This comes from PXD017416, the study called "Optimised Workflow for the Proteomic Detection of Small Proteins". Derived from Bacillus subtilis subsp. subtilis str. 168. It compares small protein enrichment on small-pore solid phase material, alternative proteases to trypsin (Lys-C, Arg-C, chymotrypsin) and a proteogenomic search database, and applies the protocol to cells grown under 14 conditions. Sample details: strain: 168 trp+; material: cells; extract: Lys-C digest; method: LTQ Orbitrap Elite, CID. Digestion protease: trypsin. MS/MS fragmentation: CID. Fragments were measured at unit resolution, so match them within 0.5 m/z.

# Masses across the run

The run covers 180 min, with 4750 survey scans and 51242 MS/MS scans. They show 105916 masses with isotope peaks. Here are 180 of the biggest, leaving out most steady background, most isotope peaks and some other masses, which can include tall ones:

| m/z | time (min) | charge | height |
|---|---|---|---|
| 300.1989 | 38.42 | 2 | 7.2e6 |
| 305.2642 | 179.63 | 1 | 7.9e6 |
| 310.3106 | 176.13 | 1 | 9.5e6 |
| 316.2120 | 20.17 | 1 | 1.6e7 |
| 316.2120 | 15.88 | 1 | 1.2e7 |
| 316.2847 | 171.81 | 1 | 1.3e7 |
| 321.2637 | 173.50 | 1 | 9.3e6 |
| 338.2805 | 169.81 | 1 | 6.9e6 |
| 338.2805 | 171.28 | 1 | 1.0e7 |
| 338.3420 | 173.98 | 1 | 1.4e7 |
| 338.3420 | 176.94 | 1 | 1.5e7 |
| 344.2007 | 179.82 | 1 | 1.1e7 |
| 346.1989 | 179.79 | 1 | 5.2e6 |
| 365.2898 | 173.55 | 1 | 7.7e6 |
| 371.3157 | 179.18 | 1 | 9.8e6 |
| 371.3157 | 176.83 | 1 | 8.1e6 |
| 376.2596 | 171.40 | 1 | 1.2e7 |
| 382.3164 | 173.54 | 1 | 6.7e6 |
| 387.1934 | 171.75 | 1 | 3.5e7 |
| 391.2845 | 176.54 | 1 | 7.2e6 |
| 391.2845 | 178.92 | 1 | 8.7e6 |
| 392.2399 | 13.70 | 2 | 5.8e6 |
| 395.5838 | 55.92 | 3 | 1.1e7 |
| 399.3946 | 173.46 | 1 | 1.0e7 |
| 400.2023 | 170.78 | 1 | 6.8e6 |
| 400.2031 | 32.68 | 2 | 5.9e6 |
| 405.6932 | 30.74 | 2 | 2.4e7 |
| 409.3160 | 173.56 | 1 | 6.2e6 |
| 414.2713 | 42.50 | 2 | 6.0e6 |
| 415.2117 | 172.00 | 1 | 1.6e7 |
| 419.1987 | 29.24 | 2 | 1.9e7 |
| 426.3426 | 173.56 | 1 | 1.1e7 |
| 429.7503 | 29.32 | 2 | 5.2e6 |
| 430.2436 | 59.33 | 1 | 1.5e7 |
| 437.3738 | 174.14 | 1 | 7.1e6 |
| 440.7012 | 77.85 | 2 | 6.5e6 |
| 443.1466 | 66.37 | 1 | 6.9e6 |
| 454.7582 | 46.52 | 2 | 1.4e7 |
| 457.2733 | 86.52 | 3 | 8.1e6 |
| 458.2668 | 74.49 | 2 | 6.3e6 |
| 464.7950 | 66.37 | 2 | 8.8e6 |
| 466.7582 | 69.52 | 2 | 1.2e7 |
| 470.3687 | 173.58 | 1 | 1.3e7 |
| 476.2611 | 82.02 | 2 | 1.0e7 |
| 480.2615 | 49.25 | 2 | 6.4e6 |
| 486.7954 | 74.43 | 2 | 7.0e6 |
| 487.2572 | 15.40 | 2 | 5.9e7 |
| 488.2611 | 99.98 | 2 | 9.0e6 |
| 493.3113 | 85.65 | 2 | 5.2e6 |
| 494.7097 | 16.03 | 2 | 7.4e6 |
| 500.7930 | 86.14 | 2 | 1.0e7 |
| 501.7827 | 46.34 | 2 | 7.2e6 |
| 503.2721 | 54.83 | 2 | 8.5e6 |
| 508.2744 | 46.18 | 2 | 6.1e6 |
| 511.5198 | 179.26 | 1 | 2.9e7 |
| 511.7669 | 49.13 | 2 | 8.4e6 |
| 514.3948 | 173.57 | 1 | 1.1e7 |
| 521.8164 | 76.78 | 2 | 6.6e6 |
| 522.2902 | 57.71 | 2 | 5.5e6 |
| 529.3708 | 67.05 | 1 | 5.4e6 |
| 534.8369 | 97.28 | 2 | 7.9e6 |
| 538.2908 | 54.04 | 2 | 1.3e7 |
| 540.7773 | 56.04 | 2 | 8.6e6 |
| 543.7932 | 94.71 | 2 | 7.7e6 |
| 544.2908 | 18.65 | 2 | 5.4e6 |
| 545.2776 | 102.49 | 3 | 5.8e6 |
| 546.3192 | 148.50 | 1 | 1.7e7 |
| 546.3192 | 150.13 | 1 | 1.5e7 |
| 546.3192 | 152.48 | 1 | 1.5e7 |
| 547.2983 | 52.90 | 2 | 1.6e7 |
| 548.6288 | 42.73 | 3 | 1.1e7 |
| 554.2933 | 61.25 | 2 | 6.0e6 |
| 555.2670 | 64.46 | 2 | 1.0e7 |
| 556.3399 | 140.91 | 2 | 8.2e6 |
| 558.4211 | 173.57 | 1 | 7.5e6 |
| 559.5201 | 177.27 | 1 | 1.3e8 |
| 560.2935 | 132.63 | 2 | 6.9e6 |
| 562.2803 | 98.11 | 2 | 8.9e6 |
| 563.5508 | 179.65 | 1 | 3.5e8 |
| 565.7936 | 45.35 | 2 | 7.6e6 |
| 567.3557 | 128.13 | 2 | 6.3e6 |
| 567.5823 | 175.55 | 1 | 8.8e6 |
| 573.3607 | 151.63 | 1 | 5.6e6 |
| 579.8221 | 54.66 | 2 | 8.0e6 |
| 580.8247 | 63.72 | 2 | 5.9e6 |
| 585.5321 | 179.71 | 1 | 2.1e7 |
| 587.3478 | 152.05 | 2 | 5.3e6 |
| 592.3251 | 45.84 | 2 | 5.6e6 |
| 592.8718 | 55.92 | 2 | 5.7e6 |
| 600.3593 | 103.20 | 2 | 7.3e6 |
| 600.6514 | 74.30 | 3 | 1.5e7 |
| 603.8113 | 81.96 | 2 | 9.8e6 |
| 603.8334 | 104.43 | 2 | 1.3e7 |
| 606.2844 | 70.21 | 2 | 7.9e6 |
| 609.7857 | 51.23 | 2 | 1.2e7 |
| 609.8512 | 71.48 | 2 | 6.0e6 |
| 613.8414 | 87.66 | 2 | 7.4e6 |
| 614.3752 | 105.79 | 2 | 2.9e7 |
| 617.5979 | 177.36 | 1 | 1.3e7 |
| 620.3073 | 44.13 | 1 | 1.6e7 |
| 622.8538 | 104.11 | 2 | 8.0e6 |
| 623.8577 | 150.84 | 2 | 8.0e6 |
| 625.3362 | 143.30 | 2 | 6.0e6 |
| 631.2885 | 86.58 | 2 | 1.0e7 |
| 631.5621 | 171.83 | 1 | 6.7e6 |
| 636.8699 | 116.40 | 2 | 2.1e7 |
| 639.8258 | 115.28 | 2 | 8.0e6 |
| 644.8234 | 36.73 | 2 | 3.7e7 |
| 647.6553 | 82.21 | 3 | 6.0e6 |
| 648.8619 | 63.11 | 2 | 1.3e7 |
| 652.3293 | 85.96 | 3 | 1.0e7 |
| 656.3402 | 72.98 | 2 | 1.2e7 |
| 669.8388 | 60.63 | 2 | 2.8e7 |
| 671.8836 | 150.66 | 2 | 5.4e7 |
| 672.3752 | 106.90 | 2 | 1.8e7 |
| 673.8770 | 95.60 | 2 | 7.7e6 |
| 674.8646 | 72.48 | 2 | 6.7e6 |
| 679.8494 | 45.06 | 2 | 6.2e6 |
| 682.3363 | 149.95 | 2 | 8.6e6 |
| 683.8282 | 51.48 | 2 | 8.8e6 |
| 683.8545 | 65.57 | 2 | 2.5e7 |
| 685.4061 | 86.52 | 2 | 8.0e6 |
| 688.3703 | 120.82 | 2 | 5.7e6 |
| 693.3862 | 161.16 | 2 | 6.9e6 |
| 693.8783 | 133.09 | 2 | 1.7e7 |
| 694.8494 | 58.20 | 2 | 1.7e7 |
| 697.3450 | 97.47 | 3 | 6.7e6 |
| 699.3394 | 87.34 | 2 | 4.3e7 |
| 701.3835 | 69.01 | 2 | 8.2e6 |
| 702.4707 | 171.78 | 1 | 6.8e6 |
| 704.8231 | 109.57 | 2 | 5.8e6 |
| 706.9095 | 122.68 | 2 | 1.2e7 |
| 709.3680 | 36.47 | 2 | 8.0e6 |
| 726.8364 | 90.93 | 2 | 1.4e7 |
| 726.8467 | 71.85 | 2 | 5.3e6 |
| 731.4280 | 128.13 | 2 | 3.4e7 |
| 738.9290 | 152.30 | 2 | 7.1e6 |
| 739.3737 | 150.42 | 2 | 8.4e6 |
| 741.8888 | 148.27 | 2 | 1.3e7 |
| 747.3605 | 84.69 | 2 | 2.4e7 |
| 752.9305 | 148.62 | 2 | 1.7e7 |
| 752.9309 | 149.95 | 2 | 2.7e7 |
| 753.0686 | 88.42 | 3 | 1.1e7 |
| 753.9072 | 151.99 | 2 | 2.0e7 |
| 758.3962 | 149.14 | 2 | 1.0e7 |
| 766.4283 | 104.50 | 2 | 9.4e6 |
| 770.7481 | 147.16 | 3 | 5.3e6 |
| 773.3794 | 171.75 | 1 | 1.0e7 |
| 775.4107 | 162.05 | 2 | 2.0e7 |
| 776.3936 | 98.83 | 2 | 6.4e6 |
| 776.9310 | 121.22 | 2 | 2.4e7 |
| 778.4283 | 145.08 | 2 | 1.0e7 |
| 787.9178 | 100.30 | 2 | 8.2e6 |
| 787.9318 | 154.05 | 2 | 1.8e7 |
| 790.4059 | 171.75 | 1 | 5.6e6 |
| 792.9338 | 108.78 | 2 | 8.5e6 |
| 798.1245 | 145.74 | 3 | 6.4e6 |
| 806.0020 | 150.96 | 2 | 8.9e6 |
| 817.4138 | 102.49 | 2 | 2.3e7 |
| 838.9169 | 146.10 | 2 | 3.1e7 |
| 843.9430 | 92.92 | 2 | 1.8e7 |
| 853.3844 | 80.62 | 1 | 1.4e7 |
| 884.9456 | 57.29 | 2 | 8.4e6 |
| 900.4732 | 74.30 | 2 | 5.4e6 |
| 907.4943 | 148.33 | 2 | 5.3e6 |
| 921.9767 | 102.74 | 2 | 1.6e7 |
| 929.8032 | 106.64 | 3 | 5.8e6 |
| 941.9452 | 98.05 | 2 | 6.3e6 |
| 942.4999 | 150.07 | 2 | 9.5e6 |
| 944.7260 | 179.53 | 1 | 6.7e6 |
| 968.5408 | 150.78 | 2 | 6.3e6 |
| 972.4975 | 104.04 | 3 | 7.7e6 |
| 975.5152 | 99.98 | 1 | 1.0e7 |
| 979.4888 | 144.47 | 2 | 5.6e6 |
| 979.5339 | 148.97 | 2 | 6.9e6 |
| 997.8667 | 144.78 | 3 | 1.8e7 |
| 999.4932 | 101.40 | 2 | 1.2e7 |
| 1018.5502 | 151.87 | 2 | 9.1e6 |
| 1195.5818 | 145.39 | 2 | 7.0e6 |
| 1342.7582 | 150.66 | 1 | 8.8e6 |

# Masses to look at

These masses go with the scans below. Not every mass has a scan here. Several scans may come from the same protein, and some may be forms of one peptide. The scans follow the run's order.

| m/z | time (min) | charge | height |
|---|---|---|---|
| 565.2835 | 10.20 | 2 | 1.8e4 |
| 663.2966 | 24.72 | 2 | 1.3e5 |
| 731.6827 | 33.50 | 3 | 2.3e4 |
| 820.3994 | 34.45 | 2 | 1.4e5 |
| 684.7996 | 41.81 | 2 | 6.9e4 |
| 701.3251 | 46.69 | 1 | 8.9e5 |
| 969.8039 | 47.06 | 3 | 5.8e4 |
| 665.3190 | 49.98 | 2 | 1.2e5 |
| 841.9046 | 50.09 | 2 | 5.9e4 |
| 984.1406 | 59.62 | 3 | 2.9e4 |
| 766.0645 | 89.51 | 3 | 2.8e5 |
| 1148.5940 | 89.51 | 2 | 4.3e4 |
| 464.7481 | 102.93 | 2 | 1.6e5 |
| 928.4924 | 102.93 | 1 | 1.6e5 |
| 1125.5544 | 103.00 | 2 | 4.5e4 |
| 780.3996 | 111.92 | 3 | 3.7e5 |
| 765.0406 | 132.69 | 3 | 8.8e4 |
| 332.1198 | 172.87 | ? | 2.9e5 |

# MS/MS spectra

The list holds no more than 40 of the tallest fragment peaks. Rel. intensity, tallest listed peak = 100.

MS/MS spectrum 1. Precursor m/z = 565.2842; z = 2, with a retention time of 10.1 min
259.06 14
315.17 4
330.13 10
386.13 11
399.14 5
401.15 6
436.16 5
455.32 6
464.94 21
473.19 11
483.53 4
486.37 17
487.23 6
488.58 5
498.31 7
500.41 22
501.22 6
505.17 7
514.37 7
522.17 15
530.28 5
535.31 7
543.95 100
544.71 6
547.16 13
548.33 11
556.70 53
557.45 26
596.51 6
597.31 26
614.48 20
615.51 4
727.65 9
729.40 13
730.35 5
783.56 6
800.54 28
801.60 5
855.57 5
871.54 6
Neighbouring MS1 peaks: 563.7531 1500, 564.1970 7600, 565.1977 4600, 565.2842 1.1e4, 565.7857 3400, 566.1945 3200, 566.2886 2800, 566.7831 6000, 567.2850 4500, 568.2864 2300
Peak identities: 556.70 [precursor-H2O++], 800.54 [y7+], 597.31 [y5-NH3+], 500.41 [y10++], 464.94 [y9++], 614.48 [y5+], 486.37 [y4+], 259.06 [b3+], 729.40 [y6+], 330.13 [b4+], 498.31 [b6-H2O+], 783.56 [y7-NH3+], 401.15 [b5+], 871.54 [y8+], 487.23 [y4+ isotope], 855.57 [b9+], 801.60 [y7+ isotope], 730.35 [y6+ isotope], 615.51 [y5+ isotope]
Proposed peptides: {"[Carbamyl]-SAGAADQPNKK": "90%"}
Source protein: Lipoamide acyltransferase component of branched-chain alpha-keto acid dehydrogenase complex (bfmBB, P37942)

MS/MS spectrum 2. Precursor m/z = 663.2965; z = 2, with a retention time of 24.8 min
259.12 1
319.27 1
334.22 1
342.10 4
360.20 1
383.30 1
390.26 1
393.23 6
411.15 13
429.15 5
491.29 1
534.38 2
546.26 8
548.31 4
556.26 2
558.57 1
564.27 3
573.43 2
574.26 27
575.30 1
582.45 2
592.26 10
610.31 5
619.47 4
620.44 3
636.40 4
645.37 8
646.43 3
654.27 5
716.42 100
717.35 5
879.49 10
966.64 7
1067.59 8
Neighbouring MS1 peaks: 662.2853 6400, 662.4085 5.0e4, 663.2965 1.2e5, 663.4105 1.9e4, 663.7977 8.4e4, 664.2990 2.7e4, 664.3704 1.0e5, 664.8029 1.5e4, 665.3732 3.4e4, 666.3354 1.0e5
Peak identities: 716.42 [y8+], 592.26 [b5-H2O+], 879.49 [y9+], 1067.59 [y11+], 966.64 [y10+], 610.31 [b5+], 429.15 [b4-H2O+], 717.35 [y8+ isotope], 654.27 [precursor-H2O++], 342.10 [b3-H2O+], 619.47 [y7+], 548.31 [y6+], 534.38 [y11++], 319.27 [y3+], 360.20 [b3+], 390.26 [y4+], 259.12 [b2+]
Proposed peptides: {"EETSYPASAAGDK": "99%"}
Source protein: Lipoamide acyltransferase component of branched-chain alpha-keto acid dehydrogenase complex (bfmBB, P37942)

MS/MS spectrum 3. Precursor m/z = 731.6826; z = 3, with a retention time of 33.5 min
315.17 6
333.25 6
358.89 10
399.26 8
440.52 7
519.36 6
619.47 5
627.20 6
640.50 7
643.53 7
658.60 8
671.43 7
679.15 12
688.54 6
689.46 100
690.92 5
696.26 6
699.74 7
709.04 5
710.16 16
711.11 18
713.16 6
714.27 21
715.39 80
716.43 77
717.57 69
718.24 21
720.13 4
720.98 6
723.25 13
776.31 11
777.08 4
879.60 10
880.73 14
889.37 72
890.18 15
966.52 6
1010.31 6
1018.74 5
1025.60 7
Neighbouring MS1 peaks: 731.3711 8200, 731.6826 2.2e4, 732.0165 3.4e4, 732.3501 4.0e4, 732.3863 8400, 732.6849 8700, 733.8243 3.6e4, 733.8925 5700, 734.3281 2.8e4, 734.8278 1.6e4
Peak identities: 889.37 [y17++], 776.31 [y15++], 358.89 [y8++], 879.60 [y9+], 399.26 [b4-H2O+], 440.52 [y9++], 643.53 [b6+], 619.47 [y7+]
Proposed peptides: {"[Carbamyl]-SASKPEPKEETSYPASAAGDK": "35%"}
Source protein: Lipoamide acyltransferase component of branched-chain alpha-keto acid dehydrogenase complex (bfmBB, P37942), if the peptide is right

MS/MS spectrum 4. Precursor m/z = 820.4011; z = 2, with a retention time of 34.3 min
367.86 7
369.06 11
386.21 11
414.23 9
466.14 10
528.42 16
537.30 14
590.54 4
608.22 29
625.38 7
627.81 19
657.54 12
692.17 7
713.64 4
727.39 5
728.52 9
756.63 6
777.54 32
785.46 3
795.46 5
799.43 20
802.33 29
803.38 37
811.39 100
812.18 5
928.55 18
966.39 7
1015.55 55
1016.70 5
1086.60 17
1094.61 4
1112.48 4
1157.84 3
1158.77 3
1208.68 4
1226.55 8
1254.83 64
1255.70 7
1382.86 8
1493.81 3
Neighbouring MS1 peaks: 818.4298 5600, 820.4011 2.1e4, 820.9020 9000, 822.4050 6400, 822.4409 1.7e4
Peak identities: 811.39 [precursor-H2O++], 1254.83 [y13+], 1015.55 [y10+], 608.22 [b6-NH3+], 799.43 [y8+], 627.81 [y13++], 928.55 [y9+], 1086.60 [y11+], 528.42 [y5+], 537.30 [b5-NH3+], 657.54 [y6+], 386.21 [b3+], 369.06 [b3-NH3+], 466.14 [b4-NH3+], 728.52 [y7+], 414.23 [y4+], 1226.55 [b12+], 1382.86 [y14+], 692.17 [y14++], 1255.70 [y13+ isotope], 625.38 [b6+], 966.39 [b10-NH3+], 756.63 [y15++], 1016.70 [y10+ isotope], 1094.61 [b11-H2O+], 1208.68 [b12-H2O+], 1112.48 [b11+], 1157.84 [y12+]
Proposed peptides: {"QEQPAASEAAENPVAK": "99%"}
Source protein: Lipoamide acyltransferase component of branched-chain alpha-keto acid dehydrogenase complex (bfmBB, P37942)

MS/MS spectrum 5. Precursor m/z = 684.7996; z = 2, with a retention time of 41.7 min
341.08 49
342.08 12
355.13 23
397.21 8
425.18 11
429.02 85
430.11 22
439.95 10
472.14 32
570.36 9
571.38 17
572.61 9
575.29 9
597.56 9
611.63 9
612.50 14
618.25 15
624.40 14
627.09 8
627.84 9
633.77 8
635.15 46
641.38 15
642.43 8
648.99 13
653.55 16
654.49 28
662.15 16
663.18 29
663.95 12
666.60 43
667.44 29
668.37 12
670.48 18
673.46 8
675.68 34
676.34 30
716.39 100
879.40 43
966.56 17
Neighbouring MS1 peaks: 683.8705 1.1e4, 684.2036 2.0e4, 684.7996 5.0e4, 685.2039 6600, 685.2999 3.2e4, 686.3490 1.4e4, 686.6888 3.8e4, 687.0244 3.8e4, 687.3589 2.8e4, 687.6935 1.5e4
Peak identities: 716.39 [y8+], 635.15 [b5-H2O+], 879.40 [y9+], 675.68 [precursor-H2O++], 472.14 [b4-H2O+], 966.56 [y10+]
Proposed peptides: {"[Carbamyl]-EETSYPASAAGDK": "25%"}
Source protein: Lipoamide acyltransferase component of branched-chain alpha-keto acid dehydrogenase complex (bfmBB, P37942), if the peptide is right

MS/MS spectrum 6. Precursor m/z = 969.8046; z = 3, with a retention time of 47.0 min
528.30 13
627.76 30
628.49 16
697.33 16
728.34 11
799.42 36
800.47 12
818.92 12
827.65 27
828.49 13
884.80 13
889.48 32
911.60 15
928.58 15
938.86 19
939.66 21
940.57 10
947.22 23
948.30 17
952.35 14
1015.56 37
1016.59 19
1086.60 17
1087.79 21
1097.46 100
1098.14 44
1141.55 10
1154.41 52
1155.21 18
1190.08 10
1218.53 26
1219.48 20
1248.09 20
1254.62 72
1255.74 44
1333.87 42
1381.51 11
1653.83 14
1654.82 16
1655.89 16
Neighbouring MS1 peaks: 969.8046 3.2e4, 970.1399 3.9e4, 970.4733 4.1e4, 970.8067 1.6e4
Relative to scan 4, the neutral mass is about 1267.60 Da heavier. The peaks in common include scan 4's y5+, y7+, y8+, y9+, y10+, y11+, y13+ and y13++. Shifted by that mass: that scan's b3+ to 1653.83 (b15+ here).
Peak identities: 1097.46 [y21++], 1254.62 [y13+], 1154.41 [y22++], 1255.74 [y13+ isotope], 1015.56 [y10+], 799.42 [y8+], 889.48 [y26+++], 627.76 [y13++], 827.65 [b15++], 1218.53 [y24++], 947.22 [b18++], 939.66 [y18-H2O++], 1016.59 [y10+ isotope], 1086.60 [y11+], 697.33 [b7-H2O+], 1654.82 [b15+ isotope], 911.60 [b17++], 928.58 [y9+], 1653.83 [b15+], 528.30 [y5+], 884.80 [y17++], 800.47 [y8+ isotope], 1381.51 [b27++], 728.34 [y7+], 1190.08 [y23++]
Proposed peptides: {"IETEGANPAEQKQEQPAASEAAENPVAK": "90%"}
Source protein: Lipoamide acyltransferase component of branched-chain alpha-keto acid dehydrogenase complex (bfmBB, P37942)

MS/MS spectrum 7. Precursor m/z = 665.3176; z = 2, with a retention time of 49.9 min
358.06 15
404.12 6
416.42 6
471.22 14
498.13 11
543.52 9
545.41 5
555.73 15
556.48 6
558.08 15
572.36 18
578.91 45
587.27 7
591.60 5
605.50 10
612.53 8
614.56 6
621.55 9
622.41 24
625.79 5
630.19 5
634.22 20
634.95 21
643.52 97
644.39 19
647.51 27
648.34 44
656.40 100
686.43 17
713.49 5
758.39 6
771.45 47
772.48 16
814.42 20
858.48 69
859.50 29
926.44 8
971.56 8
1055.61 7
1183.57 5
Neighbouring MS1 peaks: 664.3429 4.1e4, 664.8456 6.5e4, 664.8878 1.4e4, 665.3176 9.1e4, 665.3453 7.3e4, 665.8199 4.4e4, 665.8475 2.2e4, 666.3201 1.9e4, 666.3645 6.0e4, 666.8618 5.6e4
Peak identities: 656.40 [precursor-H2O++], 814.42 [y8+], 572.36 [y5+], 686.43 [y6+], 498.13 [b4-H2O+], 1055.61 [b10+], 587.27 [y11++], 404.12 [y3+], 758.39 [b7+], 1183.57 [b11+], 545.41 [a5+]
Proposed peptides: {"[Carbamyl]-IETEGANPAEQK": "85%"}
Source protein: Lipoamide acyltransferase component of branched-chain alpha-keto acid dehydrogenase complex (bfmBB, P37942)

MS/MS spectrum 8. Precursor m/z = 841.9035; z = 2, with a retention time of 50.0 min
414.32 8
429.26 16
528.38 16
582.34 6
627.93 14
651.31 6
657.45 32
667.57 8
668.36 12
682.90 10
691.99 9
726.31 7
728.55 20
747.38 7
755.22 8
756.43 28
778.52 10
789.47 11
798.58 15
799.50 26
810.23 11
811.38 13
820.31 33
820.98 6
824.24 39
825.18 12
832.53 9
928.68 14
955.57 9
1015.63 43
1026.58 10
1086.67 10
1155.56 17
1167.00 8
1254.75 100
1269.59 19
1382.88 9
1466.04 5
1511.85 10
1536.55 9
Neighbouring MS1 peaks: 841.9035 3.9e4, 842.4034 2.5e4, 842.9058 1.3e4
Relative to scan 4, this peptide measures about 43.00 Da heavier. Shared peaks include scan 4's y9+, y10+, y11+, y13+, y13++, y14+, y14++ and y15++. Shifted by that mass: that scan's b3+ to 429.26, b6+ to 668.36, b11+ to 1155.56, b12+ to 1269.59.
Peak identities: 1254.75 [y13+], 1015.63 [y10+], 657.45 [y6+], 756.43 [y15++], 799.50 [y8+], 728.55 [y7+], 1269.59 [b12+], 1155.56 [b11+], 429.26 [b3+], 528.38 [y5+], 928.68 [y9+], 627.93 [y13++], 668.36 [b6+], 1026.58 [b10+], 1086.67 [y11+], 682.90 [y14-H2O++], 1511.85 [y15+], 691.99 [y14++], 955.57 [b9+], 1382.88 [y14+], 414.32 [y4+], 747.38 [y15-H2O++], 651.31 [b6-NH3+]
Proposed peptides: {"[Carbamyl]-QEQPAASEAAENPVAK": "90%"}
Source protein: Lipoamide acyltransferase component of branched-chain alpha-keto acid dehydrogenase complex (bfmBB, P37942)

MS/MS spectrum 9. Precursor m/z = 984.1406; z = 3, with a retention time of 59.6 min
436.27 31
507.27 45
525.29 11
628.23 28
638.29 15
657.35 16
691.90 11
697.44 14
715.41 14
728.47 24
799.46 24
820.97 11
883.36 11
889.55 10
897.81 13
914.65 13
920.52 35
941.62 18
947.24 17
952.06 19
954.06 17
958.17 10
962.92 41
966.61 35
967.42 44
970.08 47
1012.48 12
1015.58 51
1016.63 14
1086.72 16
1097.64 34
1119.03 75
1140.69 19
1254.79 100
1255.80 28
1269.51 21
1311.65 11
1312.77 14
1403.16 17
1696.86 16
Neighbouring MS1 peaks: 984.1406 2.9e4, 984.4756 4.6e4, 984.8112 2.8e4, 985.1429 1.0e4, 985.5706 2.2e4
Relative to scan 6, the neutral mass is about 43.01 Da heavier. The peaks in common include scan 6's y7+, y8+, y10+, y11+, y13+ and y13++. Moved by the same mass, divided by the ion's charge: that scan's b15+ to 1696.86, y21++ to 1119.03.
Peak identities: 1254.79 [y13+], 1119.03 [y21++], 1015.58 [y10+], 970.08 [y18++], 628.23 [y13++], 1255.80 [y13+ isotope], 799.46 [y8+], 728.47 [y7+], 1269.51 [b24++], 1140.69 [b11+ or y12-NH3+], 1086.72 [y11+], 657.35 [y6+], 1696.86 [b15+], 697.44 [b7-H2O+], 715.41 [b7+], 1016.63 [y10+ isotope], 1012.48 [b10+], 1311.65 [b12+], 691.90 [y14++], 883.36 [b9+]
Proposed peptides: {"IETEGANPAEQK[Carbamyl]QEQPAASEAAENPVAK": "90%"}
Source protein: Lipoamide acyltransferase component of branched-chain alpha-keto acid dehydrogenase complex (bfmBB, P37942)

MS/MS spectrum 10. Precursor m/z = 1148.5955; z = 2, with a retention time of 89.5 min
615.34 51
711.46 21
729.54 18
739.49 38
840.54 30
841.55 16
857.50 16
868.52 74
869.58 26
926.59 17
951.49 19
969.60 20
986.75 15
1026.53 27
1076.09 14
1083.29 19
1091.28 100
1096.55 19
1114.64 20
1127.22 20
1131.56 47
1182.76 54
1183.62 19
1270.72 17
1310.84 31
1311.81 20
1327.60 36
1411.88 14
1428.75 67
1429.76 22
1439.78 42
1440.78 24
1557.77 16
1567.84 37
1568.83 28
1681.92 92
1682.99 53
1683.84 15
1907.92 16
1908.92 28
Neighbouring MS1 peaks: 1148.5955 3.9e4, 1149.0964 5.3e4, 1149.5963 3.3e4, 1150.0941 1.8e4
Peak identities: 1091.28 [y19++], 1681.92 [b15+], 868.52 [b7+], 1428.75 [y13+], 1182.76 [b11+], 1682.99 [b15+ isotope], 615.34 [y5+], 1439.78 [b13+], 739.49 [b6+], 1567.84 [b14+], 1327.60 [y12+], 1310.84 [b12+], 840.54 [a7+], 1568.83 [b14+ isotope], 1026.53 [b9+], 869.58 [b7+ isotope], 1440.78 [b13+ isotope], 1429.76 [y13+ isotope], 1311.81 [b12+ isotope], 1114.64 [y9+], 969.60 [b8+], 951.49 [b8-H2O+], 1183.62 [b11+ isotope], 1096.55 [y9-H2O+], 729.54 [y6+], 1270.72 [y11+], 857.50 [y7+], 1557.77 [y14+], 1907.92 [b17+]
Proposed peptides: {"DIQRLIETGGVQEQNPEELK": "99%"}
Source protein: Lipoamide acyltransferase component of branched-chain alpha-keto acid dehydrogenase complex (bfmBB, P37942)

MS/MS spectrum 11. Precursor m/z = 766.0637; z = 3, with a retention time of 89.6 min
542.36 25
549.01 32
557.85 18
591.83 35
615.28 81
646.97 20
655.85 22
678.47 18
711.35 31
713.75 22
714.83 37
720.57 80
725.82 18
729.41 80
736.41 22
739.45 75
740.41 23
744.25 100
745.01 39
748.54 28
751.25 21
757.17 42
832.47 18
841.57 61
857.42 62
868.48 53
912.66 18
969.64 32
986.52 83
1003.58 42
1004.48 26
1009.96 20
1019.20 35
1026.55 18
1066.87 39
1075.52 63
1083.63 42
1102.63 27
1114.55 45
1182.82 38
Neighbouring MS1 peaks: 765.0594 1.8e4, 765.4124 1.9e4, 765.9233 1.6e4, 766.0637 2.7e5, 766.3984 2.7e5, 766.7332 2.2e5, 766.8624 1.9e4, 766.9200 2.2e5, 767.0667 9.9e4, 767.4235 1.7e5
The same neutral mass as scan 10, in a different charge state and at about the same time. Shared peaks include scan 10's b7+, b8+, b9+, b11+, y5+, y6+, y7+ and y9+.
Peak identities: 986.52 [y8+], 615.28 [y5+], 729.41 [y6+], 720.57 [b13++], 739.45 [b6+], 1075.52 [b19++], 857.42 [y7+], 841.57 [b15++], 868.48 [b7+], 1114.55 [y9+], 1083.63 [b10+], 1182.82 [b11+], 714.83 [y13++], 1019.20 [b18++], 591.83 [b11++], 969.64 [b8+], 542.36 [b10++], 740.41 [b6+ isotope], 646.97 [b12-H2O++], 1009.96 [b18-H2O++], 557.85 [y9++], 1026.55 [b9+], 832.47 [b15-H2O++]
Proposed peptides: {"DIQRLIETGGVQEQNPEELK": "99%"}
Source protein: Lipoamide acyltransferase component of branched-chain alpha-keto acid dehydrogenase complex (bfmBB, P37942)

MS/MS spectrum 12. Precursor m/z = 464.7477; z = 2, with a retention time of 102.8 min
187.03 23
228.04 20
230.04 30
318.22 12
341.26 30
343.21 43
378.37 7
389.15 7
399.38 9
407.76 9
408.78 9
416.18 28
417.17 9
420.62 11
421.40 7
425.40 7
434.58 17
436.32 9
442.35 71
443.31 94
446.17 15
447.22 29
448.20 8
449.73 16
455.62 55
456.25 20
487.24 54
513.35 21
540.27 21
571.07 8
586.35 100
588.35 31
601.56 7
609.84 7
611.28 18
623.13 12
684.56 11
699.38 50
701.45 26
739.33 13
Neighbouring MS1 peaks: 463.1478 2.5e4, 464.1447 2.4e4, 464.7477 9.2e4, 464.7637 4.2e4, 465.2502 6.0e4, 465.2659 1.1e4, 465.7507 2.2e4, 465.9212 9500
Peak identities: 586.35 [y6+], 442.35 [b3+], 455.62 [precursor-H2O++], 487.24 [y5+], 699.38 [y7+], 343.21 [b2+], 230.04 [b1+], 416.18 [y4+], 513.35 [b4+], 417.17 [y4+ isotope]
Proposed peptides: {"[Carbamyl]-WLVAPGDK": "90%"}
Source protein: Lipoamide acyltransferase component of branched-chain alpha-keto acid dehydrogenase complex (bfmBB, P37942)

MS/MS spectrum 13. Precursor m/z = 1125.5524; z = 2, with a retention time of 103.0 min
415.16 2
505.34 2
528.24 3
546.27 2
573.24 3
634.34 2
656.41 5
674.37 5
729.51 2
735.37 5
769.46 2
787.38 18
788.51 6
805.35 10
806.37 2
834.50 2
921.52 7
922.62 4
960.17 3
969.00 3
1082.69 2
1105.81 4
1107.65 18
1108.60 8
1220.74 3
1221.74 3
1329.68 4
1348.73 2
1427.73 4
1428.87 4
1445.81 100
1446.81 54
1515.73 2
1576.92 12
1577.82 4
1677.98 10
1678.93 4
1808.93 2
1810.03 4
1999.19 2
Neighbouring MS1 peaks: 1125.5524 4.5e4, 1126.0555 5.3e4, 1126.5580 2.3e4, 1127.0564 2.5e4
Peak identities: 1445.81 [y14+], 1446.81 [y14+ isotope], 1107.65 [y11+], 787.38 [b7-H2O+], 1576.92 [y15+], 805.35 [b7+], 1677.98 [y16+], 1108.60 [y11+ isotope], 921.52 [y9+], 735.37 [y7+], 656.41 [b6-H2O+], 674.37 [b6+], 1427.73 [y14-H2O+], 1678.93 [y16+ isotope], 922.62 [y9+ isotope], 1577.82 [y15+ isotope], 1329.68 [b12+], 969.00 [y18++], 573.24 [b5+], 960.17 [y18-H2O++], 1220.74 [y12+], 1515.73 [b14+], 505.34 [y5+], 1999.19 [b19-H2O+], 1348.73 [y13+], 806.37 [b7+ isotope], 1808.93 [y17+], 834.50 [y8+], 634.34 [y6+]
Proposed peptides: {"AIEQMTMPQLGESVTEGTISK": "99%"}
Source protein: Lipoamide acyltransferase component of branched-chain alpha-keto acid dehydrogenase complex (bfmBB, P37942)

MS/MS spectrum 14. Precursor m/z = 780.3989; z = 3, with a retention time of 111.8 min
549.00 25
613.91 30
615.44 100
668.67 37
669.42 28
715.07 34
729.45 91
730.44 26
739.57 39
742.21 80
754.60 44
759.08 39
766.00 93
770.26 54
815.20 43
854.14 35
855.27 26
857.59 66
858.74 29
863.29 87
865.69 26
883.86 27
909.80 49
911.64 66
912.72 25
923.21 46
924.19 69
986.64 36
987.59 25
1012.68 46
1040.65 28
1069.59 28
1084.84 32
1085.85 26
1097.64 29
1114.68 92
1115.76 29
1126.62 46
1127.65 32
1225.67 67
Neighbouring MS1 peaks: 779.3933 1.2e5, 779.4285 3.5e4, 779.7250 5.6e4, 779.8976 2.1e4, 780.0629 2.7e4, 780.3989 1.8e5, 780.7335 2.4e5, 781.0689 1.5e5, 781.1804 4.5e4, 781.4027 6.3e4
Peak identities: 615.44 [y5+], 1114.68 [y9+], 729.45 [y6+], 863.29 [b15++], 742.21 [b13++], 857.59 [y7+], 911.64 [b7+ or b16++], 1126.62 [b10+], 1012.68 [b8+], 986.64 [y8+], 715.07 [y13++], 1127.65 [b10+ isotope], 858.74 [y7+ isotope], 1115.76 [y9+ isotope], 669.42 [b5+], 1069.59 [b9+], 1040.65 [b18++], 730.44 [y6+ isotope], 987.59 [y8+ isotope]
Proposed peptides: {"[Carbamyl]-DIQRLIETGGVQEQNPEELK": "45%"}
Source protein: Lipoamide acyltransferase component of branched-chain alpha-keto acid dehydrogenase complex (bfmBB, P37942), if the peptide is right

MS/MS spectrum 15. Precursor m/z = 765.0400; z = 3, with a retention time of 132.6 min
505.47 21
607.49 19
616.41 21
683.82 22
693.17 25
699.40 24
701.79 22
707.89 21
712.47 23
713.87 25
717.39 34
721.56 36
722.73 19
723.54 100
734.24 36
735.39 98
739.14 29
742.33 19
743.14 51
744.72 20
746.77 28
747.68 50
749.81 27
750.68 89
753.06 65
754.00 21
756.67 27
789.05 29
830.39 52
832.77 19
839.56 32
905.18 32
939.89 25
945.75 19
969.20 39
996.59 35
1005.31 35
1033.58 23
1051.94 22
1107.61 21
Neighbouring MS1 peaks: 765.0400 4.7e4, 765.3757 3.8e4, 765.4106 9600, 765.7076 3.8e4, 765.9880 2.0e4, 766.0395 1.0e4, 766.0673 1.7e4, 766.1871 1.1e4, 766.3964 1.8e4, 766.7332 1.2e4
Relative to scan 13, the neutral mass is about 43.01 Da heavier. Recurring here: scan 13's y5+, y7+, y11+ and y18++. Shifted by that mass: scan 13's b6+ to 717.39.
Peak identities: 723.54 [y14++], 735.39 [y7+], 830.39 [b15++ or b7-H2O+], 969.20 [y18++], 721.56 [b13-H2O++], 717.39 [b6+], 839.56 [y16++], 905.18 [y17++], 789.05 [y15++], 699.40 [b6-H2O+], 1033.58 [y19++], 616.41 [b5+ or y6-H2O+], 1107.61 [y11+], 505.47 [y5+]
Proposed peptides: {"[Carbamyl]-AIEQMTMPQLGESVTEGTISK": "85%"}
Source protein: Lipoamide acyltransferase component of branched-chain alpha-keto acid dehydrogenase complex (bfmBB, P37942)

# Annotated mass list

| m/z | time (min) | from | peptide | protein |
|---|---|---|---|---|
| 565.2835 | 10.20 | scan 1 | [Carbamyl]-SAGAADQPNKK | bfmBB |
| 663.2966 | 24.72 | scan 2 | EETSYPASAAGDK | bfmBB |
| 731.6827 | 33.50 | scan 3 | [Carbamyl]-SASKPEPKEETSYPASAAGDK (only a guess) | bfmBB, if the peptide is right |
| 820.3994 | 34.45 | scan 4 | QEQPAASEAAENPVAK | bfmBB |
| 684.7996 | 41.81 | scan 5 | [Carbamyl]-EETSYPASAAGDK (only a guess) | bfmBB, if the peptide is right |
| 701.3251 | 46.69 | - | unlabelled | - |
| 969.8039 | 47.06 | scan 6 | IETEGANPAEQKQEQPAASEAAENPVAK | bfmBB |
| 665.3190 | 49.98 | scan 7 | [Carbamyl]-IETEGANPAEQK | bfmBB |
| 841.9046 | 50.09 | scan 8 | [Carbamyl]-QEQPAASEAAENPVAK | bfmBB |
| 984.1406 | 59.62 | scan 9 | IETEGANPAEQK[Carbamyl]QEQPAASEAAENPVAK | bfmBB |
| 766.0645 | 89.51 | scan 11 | DIQRLIETGGVQEQNPEELK | bfmBB |
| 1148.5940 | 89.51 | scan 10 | DIQRLIETGGVQEQNPEELK | bfmBB |
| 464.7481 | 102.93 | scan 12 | [Carbamyl]-WLVAPGDK | bfmBB |
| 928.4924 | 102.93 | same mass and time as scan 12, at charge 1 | [Carbamyl]-WLVAPGDK | bfmBB |
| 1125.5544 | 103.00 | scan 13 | AIEQMTMPQLGESVTEGTISK | bfmBB |
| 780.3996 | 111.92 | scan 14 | [Carbamyl]-DIQRLIETGGVQEQNPEELK (only a guess) | bfmBB, if the peptide is right |
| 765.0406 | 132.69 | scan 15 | [Carbamyl]-AIEQMTMPQLGESVTEGTISK | bfmBB |
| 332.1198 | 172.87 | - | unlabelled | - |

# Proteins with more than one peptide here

- Scans 1, 2, 4, 6, 7, 8, 9, 10, 11, 12, 13 and 15: 8 peptides of Lipoamide acyltransferase component of branched-chain alpha-keto acid dehydrogenase complex (bfmBB, P37942). These scans cover residues 2-30, 77-115, 148-167 and 183-195 of its 424 residues. Scans 3, 5 and 14 may belong here too.